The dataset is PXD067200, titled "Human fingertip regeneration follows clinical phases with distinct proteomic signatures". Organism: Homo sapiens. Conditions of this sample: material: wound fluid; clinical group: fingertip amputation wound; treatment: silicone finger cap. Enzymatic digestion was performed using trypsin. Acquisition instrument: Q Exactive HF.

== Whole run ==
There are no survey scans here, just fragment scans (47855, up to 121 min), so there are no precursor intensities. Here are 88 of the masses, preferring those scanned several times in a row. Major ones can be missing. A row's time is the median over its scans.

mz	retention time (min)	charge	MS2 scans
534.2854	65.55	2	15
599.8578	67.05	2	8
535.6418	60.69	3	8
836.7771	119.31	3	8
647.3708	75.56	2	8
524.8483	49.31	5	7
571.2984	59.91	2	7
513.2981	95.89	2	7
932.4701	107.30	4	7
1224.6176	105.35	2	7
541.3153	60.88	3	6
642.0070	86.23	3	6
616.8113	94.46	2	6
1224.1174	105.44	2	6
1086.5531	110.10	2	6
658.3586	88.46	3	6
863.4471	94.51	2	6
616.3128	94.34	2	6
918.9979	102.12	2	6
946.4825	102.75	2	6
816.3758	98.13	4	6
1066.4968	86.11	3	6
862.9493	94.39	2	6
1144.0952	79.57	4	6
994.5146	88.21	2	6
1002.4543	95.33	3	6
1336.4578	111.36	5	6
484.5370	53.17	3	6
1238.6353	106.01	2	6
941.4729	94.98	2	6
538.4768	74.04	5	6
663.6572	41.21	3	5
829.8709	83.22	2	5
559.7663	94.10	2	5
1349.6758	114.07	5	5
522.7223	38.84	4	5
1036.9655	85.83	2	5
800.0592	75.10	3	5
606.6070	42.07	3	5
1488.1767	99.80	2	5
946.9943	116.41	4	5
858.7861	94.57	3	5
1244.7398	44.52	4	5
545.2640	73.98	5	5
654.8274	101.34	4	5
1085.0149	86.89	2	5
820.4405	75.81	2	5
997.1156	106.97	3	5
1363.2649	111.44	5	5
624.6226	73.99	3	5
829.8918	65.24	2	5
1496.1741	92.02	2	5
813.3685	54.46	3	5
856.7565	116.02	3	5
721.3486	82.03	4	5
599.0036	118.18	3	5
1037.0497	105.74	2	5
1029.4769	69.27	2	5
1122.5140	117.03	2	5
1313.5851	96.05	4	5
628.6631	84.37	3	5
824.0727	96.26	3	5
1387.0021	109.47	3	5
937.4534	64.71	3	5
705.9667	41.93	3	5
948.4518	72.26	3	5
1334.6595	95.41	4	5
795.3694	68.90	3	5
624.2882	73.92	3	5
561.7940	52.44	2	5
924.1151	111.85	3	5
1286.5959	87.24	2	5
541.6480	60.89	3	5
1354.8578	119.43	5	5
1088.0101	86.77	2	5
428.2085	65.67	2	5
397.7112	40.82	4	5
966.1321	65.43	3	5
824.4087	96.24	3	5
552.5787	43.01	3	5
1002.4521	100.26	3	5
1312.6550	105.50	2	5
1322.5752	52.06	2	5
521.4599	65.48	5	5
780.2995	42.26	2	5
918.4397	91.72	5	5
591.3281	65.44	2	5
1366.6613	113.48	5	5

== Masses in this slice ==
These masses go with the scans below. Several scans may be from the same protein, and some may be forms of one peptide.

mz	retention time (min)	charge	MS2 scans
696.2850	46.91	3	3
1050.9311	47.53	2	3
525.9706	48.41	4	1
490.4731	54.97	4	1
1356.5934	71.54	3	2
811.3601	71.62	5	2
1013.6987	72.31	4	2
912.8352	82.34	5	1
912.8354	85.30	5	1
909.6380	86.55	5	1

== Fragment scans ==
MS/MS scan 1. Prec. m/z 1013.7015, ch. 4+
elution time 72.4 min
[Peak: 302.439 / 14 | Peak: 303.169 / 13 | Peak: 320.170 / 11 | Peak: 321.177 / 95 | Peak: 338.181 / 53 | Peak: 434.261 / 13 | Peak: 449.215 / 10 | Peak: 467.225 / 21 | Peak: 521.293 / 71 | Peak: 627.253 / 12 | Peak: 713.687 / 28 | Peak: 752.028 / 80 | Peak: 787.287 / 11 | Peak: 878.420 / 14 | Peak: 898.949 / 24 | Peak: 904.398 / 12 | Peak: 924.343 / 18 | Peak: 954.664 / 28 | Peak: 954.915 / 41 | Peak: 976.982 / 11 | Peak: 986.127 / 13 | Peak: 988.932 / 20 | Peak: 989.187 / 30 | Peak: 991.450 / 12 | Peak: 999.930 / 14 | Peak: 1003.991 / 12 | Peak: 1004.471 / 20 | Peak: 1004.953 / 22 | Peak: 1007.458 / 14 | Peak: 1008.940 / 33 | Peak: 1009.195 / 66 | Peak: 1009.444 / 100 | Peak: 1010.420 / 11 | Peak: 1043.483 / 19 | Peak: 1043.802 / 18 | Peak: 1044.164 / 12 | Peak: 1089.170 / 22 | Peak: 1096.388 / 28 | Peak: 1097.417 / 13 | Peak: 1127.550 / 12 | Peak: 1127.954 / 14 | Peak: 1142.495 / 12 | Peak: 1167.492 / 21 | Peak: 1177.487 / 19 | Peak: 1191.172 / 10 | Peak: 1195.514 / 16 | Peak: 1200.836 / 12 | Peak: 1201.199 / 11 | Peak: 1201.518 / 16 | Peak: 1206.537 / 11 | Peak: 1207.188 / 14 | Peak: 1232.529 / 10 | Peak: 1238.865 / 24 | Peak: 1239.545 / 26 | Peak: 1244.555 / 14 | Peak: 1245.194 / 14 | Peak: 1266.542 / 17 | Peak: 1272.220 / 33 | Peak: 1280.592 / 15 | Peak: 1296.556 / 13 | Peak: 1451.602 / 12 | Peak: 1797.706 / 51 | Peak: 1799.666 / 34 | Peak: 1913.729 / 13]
Labelled peaks: {"prec-NH3(4+)": 1009.444, "y3": 321.177, "y5": 521.293, "prec-H2O(4+)": 1009.195, "b3": 338.181, "b15": 1797.706, "y32(4+) M+1": 954.915, "y33(4+) M+1": 989.187, "b9": 1096.388, "y32(4+)": 954.664, "y31(3+)": 1238.865, "y28(3+)": 1089.170, "y10": 1167.492, "b4": 467.225, "y33(4+)": 988.932, "y27(3+)": 1043.483, "b7": 924.343, "y11": 1280.592, "y9": 1007.458, "b19(2+)": 1127.954, "b31(3+)": 1244.555, "y8": 878.420, "y4": 434.261, "b22-NH3(2+)": 1296.556, "y25(3+)": 986.127, "y3-H2O": 303.169, "b5": 627.253, "b12": 1451.602, "b3-H2O": 320.170, "b6": 787.287, "b4-H2O": 449.215}
Top candidate: VHTEC[+57.0215]C[+57.0215]HGDLLEC[+57.0215]ADDRADLAK[+42.0470]YIC[+57.0215]ENQDSISSK
Assignment confidence: outside chance, 35%
Source protein: Albumin (ALB, P02768), if the peptide is right

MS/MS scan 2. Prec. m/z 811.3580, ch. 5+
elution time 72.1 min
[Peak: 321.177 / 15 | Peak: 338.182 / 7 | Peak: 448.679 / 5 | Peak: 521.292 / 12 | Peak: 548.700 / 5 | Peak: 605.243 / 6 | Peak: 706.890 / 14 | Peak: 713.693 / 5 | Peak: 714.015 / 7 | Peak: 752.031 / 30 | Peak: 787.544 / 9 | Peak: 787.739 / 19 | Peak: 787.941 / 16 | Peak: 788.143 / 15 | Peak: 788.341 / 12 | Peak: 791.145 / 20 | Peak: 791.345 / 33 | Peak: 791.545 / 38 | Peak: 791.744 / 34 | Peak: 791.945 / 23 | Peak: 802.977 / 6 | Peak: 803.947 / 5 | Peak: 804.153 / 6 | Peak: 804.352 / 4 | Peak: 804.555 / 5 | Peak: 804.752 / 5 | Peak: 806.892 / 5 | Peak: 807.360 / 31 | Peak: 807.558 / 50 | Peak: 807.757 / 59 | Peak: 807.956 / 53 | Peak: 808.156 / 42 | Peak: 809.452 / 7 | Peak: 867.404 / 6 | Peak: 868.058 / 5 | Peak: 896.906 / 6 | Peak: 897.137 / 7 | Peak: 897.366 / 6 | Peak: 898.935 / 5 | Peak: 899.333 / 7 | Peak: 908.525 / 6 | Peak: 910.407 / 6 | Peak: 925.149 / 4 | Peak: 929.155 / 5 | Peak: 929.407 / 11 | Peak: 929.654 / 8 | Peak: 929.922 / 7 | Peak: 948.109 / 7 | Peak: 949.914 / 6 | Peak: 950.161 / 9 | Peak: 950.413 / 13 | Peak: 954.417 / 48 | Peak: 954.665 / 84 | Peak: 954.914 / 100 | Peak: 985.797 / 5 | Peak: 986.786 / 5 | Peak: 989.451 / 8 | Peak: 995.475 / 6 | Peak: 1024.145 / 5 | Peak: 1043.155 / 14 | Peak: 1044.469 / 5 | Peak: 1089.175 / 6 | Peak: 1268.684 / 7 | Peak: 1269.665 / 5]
Labelled peaks: none
Top candidate: no reliable match

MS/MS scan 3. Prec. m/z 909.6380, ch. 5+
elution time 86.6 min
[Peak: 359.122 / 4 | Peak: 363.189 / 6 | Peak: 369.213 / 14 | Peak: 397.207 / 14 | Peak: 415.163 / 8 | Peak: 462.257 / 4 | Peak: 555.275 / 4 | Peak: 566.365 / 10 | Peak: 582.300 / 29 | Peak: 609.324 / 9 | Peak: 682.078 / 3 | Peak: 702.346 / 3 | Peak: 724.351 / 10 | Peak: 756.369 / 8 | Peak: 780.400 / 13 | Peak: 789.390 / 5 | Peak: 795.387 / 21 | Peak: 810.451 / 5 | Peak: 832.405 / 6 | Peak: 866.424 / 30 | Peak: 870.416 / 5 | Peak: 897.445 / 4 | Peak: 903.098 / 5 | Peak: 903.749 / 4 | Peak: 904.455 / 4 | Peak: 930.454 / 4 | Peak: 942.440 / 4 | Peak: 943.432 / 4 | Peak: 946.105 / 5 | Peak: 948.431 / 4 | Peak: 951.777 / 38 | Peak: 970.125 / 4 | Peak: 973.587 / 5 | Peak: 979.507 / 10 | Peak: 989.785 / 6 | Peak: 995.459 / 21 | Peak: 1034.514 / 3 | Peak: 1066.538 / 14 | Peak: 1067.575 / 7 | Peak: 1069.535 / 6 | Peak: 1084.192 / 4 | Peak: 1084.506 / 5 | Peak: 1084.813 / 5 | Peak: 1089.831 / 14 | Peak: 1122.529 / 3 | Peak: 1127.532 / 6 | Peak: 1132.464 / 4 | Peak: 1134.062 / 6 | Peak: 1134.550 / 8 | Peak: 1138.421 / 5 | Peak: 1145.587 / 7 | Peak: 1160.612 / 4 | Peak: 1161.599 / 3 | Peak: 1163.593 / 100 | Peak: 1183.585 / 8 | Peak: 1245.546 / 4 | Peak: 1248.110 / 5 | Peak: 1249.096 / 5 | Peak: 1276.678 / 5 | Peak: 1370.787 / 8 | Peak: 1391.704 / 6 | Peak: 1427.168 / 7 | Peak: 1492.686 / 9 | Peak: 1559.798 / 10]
Labelled peaks: {"y11": 1163.593, "y8": 866.424, "y11(2+)": 582.300, "y7": 795.387, "internal PSLA": 369.213, "y10": 1066.538, "internal PADL": 397.207, "y15(2+)": 780.400, "y6": 724.351, "y15": 1559.798, "y9": 979.507, "y5": 609.324, "internal MPAD": 415.163, "y11-H2O": 1145.587, "y13": 1391.704, "y3": 363.189, "y12": 1276.678, "y4": 462.257, "internal PSLAAD": 555.275, "internal END": 359.122, "b7": 948.431, "b16(2+)": 1034.514}
Top candidate: LKEC[+57.0215]C[+57.0215]EKPLLEK[+42.0470]SHC[+57.0215]IAEVENDEMPADLPSLAADFVESK
Assignment confidence: outside chance, 20%
Lower-ranked matches: LK[+42.0470]EC[+57.0215]C[+57.0215]EKPLLEKSHC[+57.0215]IAEVENDEMPADLPSLAADFVESK, outside chance, 5%; LKEC[+57.0215]C[+57.0215]EK[+42.0470]PLLEKSHC[+57.0215]IAEVENDEMPADLPSLAADFVESK, outside chance, 5%
Source protein: Albumin (ALB, P02768), if the peptide is right

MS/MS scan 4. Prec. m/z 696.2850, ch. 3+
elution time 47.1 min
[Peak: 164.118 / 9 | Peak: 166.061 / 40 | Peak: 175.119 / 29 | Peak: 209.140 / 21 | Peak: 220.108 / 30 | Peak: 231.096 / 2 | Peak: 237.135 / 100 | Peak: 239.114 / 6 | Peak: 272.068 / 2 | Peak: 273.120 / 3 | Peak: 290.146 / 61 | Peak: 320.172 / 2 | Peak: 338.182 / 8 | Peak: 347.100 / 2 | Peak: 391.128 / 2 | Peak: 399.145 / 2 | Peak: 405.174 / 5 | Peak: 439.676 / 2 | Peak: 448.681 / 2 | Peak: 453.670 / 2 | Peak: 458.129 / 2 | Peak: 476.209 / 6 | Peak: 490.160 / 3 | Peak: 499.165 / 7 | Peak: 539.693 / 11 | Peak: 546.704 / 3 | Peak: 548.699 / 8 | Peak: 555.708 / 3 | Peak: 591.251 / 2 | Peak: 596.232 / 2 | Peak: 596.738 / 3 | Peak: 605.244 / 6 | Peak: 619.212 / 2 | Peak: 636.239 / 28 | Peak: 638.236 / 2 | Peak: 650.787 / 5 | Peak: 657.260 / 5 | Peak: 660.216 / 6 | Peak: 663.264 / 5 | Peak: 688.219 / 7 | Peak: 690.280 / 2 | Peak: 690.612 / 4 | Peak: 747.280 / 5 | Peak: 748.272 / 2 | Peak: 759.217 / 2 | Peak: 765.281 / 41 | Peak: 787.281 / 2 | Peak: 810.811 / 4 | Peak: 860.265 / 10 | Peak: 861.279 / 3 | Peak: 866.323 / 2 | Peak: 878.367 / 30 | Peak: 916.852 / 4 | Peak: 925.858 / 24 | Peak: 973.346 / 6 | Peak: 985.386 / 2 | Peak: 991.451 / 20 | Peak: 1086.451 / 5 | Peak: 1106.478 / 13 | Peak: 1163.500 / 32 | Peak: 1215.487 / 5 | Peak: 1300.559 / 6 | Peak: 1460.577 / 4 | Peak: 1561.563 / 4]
Labelled peaks: {"b2": 237.135, "y2": 290.146, "y6": 765.281, "y10": 1163.500, "y7": 878.367, "y1": 175.119, "y5": 636.239, "y15(2+)": 925.858, "a2": 209.140, "y8": 991.451, "y9": 1106.478, "b9-H2O(2+)": 539.693, "b3": 338.182, "b9(2+)": 548.699, "y11": 1300.559, "internal HT": 239.114, "y4": 476.209, "b10(2+)": 605.244, "y6-H2O": 747.280, "y3": 405.174, "y11(2+)": 650.787, "y16(3+)": 663.264, "y13(2+)": 810.811, "y15-H2O(2+)": 916.852, "prec-NH3(3+)": 690.612, "y12": 1460.577, "y2-NH3": 273.120, "b10-H2O(2+) M+1": 596.738, "internal TEC[+57.0215]": 391.128, "prec-H2O(3+)": 690.280, "b3-H2O": 320.172, "y5-NH3": 619.212, "b6": 787.281, "internal C[+57.0215]AD": 347.100, "b10-H2O(2+)": 596.232, "y14-H2O(2+)": 866.323, "b7-H2O(2+)": 453.670, "y16-H2O(2+)": 985.386, "internal TE": 231.096, "internal C[+57.0215]C[+57.0215]H": 458.129}
Top candidate: VHTEC[+57.0215]C[+57.0215]HGDLLEC[+57.0215]ADDR
Assignment confidence: secure, 99%
Source protein: Albumin (ALB, P02768)

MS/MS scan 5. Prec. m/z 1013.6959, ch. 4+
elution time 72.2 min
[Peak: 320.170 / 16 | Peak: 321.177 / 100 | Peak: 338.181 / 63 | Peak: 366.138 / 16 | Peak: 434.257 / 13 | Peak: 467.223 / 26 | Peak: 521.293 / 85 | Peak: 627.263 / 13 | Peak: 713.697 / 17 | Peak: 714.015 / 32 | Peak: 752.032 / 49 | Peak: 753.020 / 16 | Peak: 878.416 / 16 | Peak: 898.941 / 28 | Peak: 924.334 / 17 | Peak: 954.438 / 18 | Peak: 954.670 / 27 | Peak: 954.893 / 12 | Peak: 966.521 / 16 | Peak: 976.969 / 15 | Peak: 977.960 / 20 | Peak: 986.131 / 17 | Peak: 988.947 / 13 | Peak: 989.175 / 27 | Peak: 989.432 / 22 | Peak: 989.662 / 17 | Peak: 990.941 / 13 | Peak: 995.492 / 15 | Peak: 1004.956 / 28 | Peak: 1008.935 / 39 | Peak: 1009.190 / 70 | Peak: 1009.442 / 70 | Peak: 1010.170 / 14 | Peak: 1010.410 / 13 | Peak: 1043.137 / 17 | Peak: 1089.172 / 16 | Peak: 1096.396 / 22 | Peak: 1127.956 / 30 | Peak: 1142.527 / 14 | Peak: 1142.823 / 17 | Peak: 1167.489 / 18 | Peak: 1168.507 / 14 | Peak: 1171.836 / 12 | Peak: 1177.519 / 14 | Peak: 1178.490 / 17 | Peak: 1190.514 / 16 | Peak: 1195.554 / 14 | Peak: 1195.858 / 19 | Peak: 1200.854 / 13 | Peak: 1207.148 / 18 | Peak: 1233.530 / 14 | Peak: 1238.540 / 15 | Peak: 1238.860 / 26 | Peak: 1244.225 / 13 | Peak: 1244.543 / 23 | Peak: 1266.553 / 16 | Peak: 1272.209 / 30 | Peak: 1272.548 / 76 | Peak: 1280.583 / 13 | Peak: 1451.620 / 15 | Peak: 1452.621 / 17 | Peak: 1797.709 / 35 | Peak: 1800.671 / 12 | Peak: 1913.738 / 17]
Labelled peaks: {"y3": 321.177, "y5": 521.293, "y32(3+)": 1272.548, "prec-H2O(4+)": 1009.190, "prec-NH3(4+)": 1009.442, "b3": 338.181, "b15": 1797.709, "y18(3+)": 714.015, "b19(2+)": 1127.956, "y32(4+)": 954.670, "y31(3+)": 1238.860, "b4": 467.223, "b31(3+)": 1244.543, "b9": 1096.396, "y30(3+)": 1195.858, "y10": 1167.489, "y25(3+)": 986.131, "b7": 924.334, "b12 M+1": 1452.621, "y8": 878.416, "y28(3+)": 1089.172, "b3-H2O": 320.170, "b9(3+)": 366.138, "b12": 1451.620, "y29(3+)": 1142.527, "y11": 1280.583, "y4": 434.257, "b5": 627.263}
Top candidate: VHTEC[+57.0215]C[+57.0215]HGDLLEC[+57.0215]ADDRADLAK[+42.0106]YIC[+57.0215]ENQDSISSK
Assignment confidence: favoured, 80%
Source protein: Albumin (ALB, P02768), if the peptide is right

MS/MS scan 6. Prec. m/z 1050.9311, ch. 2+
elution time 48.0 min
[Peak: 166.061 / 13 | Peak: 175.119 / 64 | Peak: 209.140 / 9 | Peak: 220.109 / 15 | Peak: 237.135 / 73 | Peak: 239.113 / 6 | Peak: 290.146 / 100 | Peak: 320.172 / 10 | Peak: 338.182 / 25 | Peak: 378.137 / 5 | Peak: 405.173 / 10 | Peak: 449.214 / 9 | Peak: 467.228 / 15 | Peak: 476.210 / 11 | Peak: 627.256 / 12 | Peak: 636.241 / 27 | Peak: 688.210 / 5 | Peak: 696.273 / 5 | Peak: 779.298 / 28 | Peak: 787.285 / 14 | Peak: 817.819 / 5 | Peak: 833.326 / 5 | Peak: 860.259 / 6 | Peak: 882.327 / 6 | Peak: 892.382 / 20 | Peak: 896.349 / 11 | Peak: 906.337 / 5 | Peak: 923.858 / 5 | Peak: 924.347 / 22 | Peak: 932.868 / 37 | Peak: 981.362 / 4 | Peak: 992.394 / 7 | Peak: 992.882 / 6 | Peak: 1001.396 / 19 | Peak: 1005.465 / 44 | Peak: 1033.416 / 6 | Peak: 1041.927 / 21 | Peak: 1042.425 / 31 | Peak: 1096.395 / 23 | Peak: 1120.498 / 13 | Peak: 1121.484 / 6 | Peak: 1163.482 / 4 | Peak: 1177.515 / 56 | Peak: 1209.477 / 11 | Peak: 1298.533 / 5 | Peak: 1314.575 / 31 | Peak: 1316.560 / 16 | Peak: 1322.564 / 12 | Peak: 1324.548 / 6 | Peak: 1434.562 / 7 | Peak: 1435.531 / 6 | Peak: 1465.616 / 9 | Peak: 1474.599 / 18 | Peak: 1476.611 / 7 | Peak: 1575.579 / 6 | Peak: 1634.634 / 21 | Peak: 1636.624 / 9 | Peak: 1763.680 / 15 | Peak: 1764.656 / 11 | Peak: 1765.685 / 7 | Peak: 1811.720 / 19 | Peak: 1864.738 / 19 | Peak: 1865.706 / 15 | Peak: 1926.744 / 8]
Compared with scan 4, this peptide measures about 14.01 Da heavier. The peaks in common include scan 4's b2, b3, b6, y1, y2, y3, y4 and y5. Shifted by that mass: scan 4's y6 to 779.298, y7 to 892.382, y8 to 1005.465, y9 to 1120.498, y10 to 1177.515.
Labelled peaks: {"y2": 290.146, "b2": 237.135, "y1": 175.119, "y10": 1177.515, "y8": 1005.465, "y15(2+)": 932.868, "y11": 1314.575, "prec-NH3(2+)": 1042.425, "y6": 779.298, "y5": 636.241, "b3": 338.182, "b9": 1096.395, "b7": 924.347, "prec-H2O(2+)": 1041.927, "y13": 1634.634, "y7": 892.382, "b15": 1811.720, "y16(2+)": 1001.396, "y15": 1864.738, "y12": 1474.599, "y14": 1763.680, "b4": 467.228, "b6": 787.285, "y9": 1120.498, "b11": 1322.564, "b5": 627.256, "y4": 476.210, "a7": 896.349, "b10": 1209.477, "b3-H2O": 320.172, "y3": 405.173, "b4-H2O": 449.214, "b12": 1465.616, "a2": 209.140, "b16": 1926.744, "y16-H2O(2+)": 992.394, "y16-NH3(2+)": 992.882, "internal HT": 239.113, "b7-H2O": 906.337, "y13(2+)": 817.819, "y15-H2O(2+)": 923.858, "b8": 981.362}
Top candidate: VHTEC[+57.0215]C[+57.0215]HGDLLE[+14.0157]C[+57.0215]ADDR
Assignment confidence: probable, 90%
Source protein: Albumin (ALB, P02768)

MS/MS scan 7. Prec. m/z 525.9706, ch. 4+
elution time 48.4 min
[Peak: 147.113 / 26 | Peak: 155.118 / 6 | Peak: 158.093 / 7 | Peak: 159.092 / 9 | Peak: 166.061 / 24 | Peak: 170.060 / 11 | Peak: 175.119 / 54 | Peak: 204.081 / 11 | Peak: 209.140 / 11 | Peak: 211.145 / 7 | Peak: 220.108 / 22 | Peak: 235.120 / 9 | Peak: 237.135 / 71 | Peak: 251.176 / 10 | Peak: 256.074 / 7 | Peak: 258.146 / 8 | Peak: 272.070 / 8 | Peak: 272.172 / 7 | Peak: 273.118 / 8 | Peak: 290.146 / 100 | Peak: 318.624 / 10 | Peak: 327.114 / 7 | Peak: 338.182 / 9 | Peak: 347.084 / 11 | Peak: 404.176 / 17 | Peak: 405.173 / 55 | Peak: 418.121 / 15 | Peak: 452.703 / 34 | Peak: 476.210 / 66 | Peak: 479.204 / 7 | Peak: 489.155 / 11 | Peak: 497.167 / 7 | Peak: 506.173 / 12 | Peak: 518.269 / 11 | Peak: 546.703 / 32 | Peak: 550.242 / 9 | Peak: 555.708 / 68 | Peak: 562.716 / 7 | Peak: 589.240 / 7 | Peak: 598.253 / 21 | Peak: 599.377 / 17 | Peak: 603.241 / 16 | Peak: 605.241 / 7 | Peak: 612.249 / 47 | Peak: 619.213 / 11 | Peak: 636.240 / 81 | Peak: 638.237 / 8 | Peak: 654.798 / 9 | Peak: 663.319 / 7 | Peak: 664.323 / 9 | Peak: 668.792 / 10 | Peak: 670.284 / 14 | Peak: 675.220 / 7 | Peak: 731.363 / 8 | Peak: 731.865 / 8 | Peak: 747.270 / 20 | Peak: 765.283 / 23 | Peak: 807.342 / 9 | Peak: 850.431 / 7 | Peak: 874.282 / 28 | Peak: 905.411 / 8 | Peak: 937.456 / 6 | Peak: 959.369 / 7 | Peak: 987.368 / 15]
The same neutral mass as scan 6, in a different charge state and at about the same time. A modification may sit on another residue here, which would move the fragments between the two sites. Shared peaks include that scan's b2, b3, y1, y2, y3, y4 and y5.
Labelled peaks: {"y2": 290.146, "y5": 636.240, "b2": 237.135, "b9(2+)": 555.708, "y4": 476.210, "y3": 405.173, "y1": 175.119, "b10(2+)": 612.249, "b9-H2O(2+)": 546.703, "y6": 765.283, "y6-H2O": 747.270, "b10-H2O(2+)": 603.241, "a2": 209.140, "y5-NH3": 619.213, "y5(2+)": 318.624, "b11(2+)": 668.792, "b3": 338.182, "y2-NH3": 273.118, "y1-NH3": 158.093}
Top candidate: VHTE[+14.0157]C[+57.0215]C[+57.0215]HGDLLEC[+57.0215]ADDR
Assignment confidence: uncertain, 55%
Lower-ranked matches: VHTEC[+57.0215]C[+57.0215]HGD[+14.0157]LLEC[+57.0215]ADDR, outside chance, 30%
Source protein: Albumin (ALB, P02768)

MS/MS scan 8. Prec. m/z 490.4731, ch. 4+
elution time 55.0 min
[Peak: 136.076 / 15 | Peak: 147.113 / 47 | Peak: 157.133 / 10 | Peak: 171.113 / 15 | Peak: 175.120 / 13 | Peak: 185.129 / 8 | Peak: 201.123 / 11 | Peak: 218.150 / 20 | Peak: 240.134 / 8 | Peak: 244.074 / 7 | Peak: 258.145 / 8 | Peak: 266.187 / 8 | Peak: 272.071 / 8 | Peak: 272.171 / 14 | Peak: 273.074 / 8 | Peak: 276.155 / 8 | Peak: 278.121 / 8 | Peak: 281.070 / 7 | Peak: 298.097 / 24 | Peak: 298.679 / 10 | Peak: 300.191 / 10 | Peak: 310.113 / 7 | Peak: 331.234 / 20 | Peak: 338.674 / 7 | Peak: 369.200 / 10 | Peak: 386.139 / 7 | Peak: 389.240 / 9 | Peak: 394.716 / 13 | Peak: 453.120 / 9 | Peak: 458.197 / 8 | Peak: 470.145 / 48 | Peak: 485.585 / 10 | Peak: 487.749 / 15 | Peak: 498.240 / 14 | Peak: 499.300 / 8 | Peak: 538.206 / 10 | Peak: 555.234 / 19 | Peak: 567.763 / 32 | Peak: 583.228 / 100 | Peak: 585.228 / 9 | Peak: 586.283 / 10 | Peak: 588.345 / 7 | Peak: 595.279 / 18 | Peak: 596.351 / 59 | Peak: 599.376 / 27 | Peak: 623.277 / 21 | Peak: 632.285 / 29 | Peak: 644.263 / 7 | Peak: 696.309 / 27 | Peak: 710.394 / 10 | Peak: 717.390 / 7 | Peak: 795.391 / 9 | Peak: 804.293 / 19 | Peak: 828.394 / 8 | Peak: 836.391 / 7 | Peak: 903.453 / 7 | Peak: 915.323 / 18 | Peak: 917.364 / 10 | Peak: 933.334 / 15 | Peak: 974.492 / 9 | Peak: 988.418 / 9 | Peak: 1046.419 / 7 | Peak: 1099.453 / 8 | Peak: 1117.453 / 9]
Labelled peaks: {"b5": 583.228, "b4": 470.145, "y1": 147.113, "y10(2+)": 567.763, "y11(2+)": 632.285, "b6": 696.309, "b2": 298.097, "y11-H2O(2+)": 623.277, "y2": 218.150, "y3": 331.234, "a5": 555.234, "y9(2+)": 487.749, "y7(2+)": 394.716, "y2-NH3": 201.123, "internal LA-CO": 157.133, "y9": 974.492, "internal LA": 185.129, "internal ADDR": 458.197, "internal HGD": 310.113, "y8": 903.453}
Top candidate: C[+57.0215]HGDLLEC[+57.0215]ADDRADLAK
Assignment confidence: secure, 99%
Source protein: Albumin (ALB, P02768)

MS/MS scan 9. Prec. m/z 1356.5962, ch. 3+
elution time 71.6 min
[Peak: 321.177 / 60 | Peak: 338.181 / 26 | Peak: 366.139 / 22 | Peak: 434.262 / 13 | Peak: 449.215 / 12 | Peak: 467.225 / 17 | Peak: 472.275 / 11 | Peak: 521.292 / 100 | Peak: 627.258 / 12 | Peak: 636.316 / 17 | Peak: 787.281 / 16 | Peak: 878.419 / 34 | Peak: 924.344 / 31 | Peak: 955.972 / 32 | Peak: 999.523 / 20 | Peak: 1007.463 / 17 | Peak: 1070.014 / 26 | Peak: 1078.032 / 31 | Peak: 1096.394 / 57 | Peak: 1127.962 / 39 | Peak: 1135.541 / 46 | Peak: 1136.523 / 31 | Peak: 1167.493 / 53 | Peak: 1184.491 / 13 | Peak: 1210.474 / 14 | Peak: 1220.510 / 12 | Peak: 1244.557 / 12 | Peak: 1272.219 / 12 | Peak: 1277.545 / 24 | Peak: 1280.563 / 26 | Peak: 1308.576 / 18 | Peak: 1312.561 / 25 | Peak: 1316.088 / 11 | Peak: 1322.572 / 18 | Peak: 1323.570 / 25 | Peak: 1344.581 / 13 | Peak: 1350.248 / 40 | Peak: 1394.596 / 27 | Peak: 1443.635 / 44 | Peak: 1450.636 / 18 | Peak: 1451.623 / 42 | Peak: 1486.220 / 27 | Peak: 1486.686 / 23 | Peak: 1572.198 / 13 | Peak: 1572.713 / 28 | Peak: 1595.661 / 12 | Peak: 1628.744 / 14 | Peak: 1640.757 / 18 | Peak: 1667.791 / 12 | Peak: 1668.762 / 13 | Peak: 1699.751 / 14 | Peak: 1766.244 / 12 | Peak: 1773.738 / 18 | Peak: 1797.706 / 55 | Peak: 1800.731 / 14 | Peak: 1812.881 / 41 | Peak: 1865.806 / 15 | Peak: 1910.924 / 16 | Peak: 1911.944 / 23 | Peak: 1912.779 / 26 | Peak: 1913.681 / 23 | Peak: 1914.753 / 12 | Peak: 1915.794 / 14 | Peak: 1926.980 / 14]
Labelled peaks: {"y5": 521.292, "y3": 321.177, "b9": 1096.394, "b15": 1797.706, "y10": 1167.493, "y12": 1443.635, "b12": 1451.623, "b19(2+)": 1127.962, "y8": 878.419, "b7": 924.344, "y27(2+)": 1572.713, "b23(2+)": 1394.596, "y18-NH3(2+)": 1070.014, "y11": 1280.563, "b3": 338.181, "y33(3+)": 1323.570, "y25(2+)": 1486.686, "b11": 1322.572, "y6": 636.316, "y9": 1007.463, "b4": 467.225, "b6": 787.281, "y31(2+)": 1865.806, "b20(2+)": 1184.491, "y4": 434.262, "b26(2+)": 1595.661, "b4-H2O": 449.215, "b5": 627.258}
Top candidate: VHTEC[+57.0215]C[+57.0215]HGDLLEC[+57.0215]ADDRADLAK[+58.0055]YIC[+57.0215]ENQDSISSK
Assignment confidence: uncertain, 40%
Source protein: Albumin (ALB, P02768), if the peptide is right

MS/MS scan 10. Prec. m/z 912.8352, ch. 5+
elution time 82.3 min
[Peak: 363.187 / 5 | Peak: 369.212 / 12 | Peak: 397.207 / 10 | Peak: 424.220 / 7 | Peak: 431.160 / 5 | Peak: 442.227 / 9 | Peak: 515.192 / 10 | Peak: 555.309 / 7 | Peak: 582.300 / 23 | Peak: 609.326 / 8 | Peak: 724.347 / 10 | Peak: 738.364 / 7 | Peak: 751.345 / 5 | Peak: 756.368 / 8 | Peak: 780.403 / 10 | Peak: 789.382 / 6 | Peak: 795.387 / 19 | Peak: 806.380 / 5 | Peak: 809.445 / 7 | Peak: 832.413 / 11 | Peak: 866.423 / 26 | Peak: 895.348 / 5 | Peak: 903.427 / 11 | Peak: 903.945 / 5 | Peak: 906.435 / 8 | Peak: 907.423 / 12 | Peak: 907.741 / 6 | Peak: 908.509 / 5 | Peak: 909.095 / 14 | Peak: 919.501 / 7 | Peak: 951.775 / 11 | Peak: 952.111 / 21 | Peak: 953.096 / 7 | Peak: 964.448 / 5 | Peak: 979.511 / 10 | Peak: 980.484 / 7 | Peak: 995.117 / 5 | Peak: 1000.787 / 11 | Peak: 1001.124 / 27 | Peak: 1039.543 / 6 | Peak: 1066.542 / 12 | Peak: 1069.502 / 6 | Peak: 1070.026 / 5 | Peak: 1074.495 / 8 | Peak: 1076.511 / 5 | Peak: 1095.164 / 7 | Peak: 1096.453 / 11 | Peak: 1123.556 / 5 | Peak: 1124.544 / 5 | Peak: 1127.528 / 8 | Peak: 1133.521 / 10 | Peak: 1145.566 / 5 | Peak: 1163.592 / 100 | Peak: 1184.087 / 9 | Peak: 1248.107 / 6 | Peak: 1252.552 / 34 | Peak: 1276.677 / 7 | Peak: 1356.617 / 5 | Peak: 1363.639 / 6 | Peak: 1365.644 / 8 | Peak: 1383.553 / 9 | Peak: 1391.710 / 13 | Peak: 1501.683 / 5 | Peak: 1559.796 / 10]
Labelled peaks: {"y11": 1163.592, "b24(3+)": 1001.124, "y8": 866.423, "y11(2+)": 582.300, "b23(3+)": 952.111, "y7": 795.387, "b22(3+)": 909.095, "y13": 1391.710, "y10": 1066.542, "internal PSLA": 369.212, "internal PADL": 397.207, "y15": 1559.796, "y15(2+)": 780.403, "y6": 724.347, "y9": 979.511, "b19(2+)": 1184.087, "y5": 609.326, "y12": 1276.677, "internal M[+15.9949]PAD": 431.160, "y3": 363.187, "b17(2+)": 1070.026}
Top candidate: [+42.0106]-LKEC[+57.0215]C[+57.0215]EKPLLEKSHC[+57.0215]IAEVENDEM[+15.9949]PADLPSLAADFVESK
Assignment confidence: outside chance, 25%
Lower-ranked matches: LK[+42.0106]EC[+57.0215]C[+57.0215]EKPLLEKSHC[+57.0215]IAEVENDEM[+15.9949]PADLPSLAADFVESK, outside chance, 10%
Source protein: Albumin (ALB, P02768), if the peptide is right

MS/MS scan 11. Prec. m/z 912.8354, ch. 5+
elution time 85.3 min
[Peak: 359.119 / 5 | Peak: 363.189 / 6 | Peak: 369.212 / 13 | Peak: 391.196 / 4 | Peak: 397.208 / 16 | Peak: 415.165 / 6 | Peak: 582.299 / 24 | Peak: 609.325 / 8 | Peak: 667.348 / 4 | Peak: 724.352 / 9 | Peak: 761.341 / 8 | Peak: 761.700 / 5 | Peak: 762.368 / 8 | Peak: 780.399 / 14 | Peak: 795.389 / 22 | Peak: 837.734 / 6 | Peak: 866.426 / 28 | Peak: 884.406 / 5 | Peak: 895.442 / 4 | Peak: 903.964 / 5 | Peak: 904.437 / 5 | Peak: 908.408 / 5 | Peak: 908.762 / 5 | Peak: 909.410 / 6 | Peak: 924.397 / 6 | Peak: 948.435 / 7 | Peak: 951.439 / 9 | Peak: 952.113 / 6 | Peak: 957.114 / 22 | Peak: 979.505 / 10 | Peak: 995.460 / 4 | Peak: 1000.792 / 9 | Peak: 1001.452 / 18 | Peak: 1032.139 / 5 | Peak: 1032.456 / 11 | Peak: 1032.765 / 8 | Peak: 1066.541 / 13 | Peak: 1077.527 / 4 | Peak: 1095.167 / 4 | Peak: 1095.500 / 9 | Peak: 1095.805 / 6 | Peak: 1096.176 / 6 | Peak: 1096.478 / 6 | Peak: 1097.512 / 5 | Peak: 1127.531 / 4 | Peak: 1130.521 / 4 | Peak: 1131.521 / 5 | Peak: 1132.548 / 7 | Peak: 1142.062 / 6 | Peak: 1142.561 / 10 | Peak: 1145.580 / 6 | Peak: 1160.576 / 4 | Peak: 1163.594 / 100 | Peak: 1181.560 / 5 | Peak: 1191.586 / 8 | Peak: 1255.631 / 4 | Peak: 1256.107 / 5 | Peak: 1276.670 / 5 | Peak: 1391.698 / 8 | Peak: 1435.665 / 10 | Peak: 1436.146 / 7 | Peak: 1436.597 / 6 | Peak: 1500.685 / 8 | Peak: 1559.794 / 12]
Labelled peaks: none
Top candidate: unidentified

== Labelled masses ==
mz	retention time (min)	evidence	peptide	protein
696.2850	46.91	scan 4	VHTEC[+57.0215]C[+57.0215]HGDLLEC[+57.0215]ADDR	ALB
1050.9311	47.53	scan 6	VHTEC[+57.0215]C[+57.0215]HGDLLE[+14.0157]C[+57.0215]ADDR	ALB
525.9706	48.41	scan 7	VHTE[+14.0157]C[+57.0215]C[+57.0215]HGDLLEC[+57.0215]ADDR (site uncertain)	ALB
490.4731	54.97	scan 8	C[+57.0215]HGDLLEC[+57.0215]ADDRADLAK	ALB
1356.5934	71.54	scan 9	VHTEC[+57.0215]C[+57.0215]HGDLLEC[+57.0215]ADDRADLAK[+58.0055]YIC[+57.0215]ENQDSISSK (only a guess)	ALB, if the peptide is right
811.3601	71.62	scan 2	unknown	-
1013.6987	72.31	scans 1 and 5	VHTEC[+57.0215]C[+57.0215]HGDLLEC[+57.0215]ADDRADLAK[+42.0106]YIC[+57.0215]ENQDSISSK (uncertain)	ALB, if the peptide is right
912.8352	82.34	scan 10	[+42.0106]-LKEC[+57.0215]C[+57.0215]EKPLLEKSHC[+57.0215]IAEVENDEM[+15.9949]PADLPSLAADFVESK (only a guess)	ALB, if the peptide is right
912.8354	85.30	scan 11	unknown	-
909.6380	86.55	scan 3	LKEC[+57.0215]C[+57.0215]EKPLLEK[+42.0470]SHC[+57.0215]IAEVENDEMPADLPSLAADFVESK (only a guess)	ALB, if the peptide is right

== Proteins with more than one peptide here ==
- Scans 4, 6, 7 and 8: 2 peptides of Albumin (ALB, P02768). These scans cover residues 265-286 of its 609 residues. Scans 1, 3, 5, 9 and 10 may belong here too.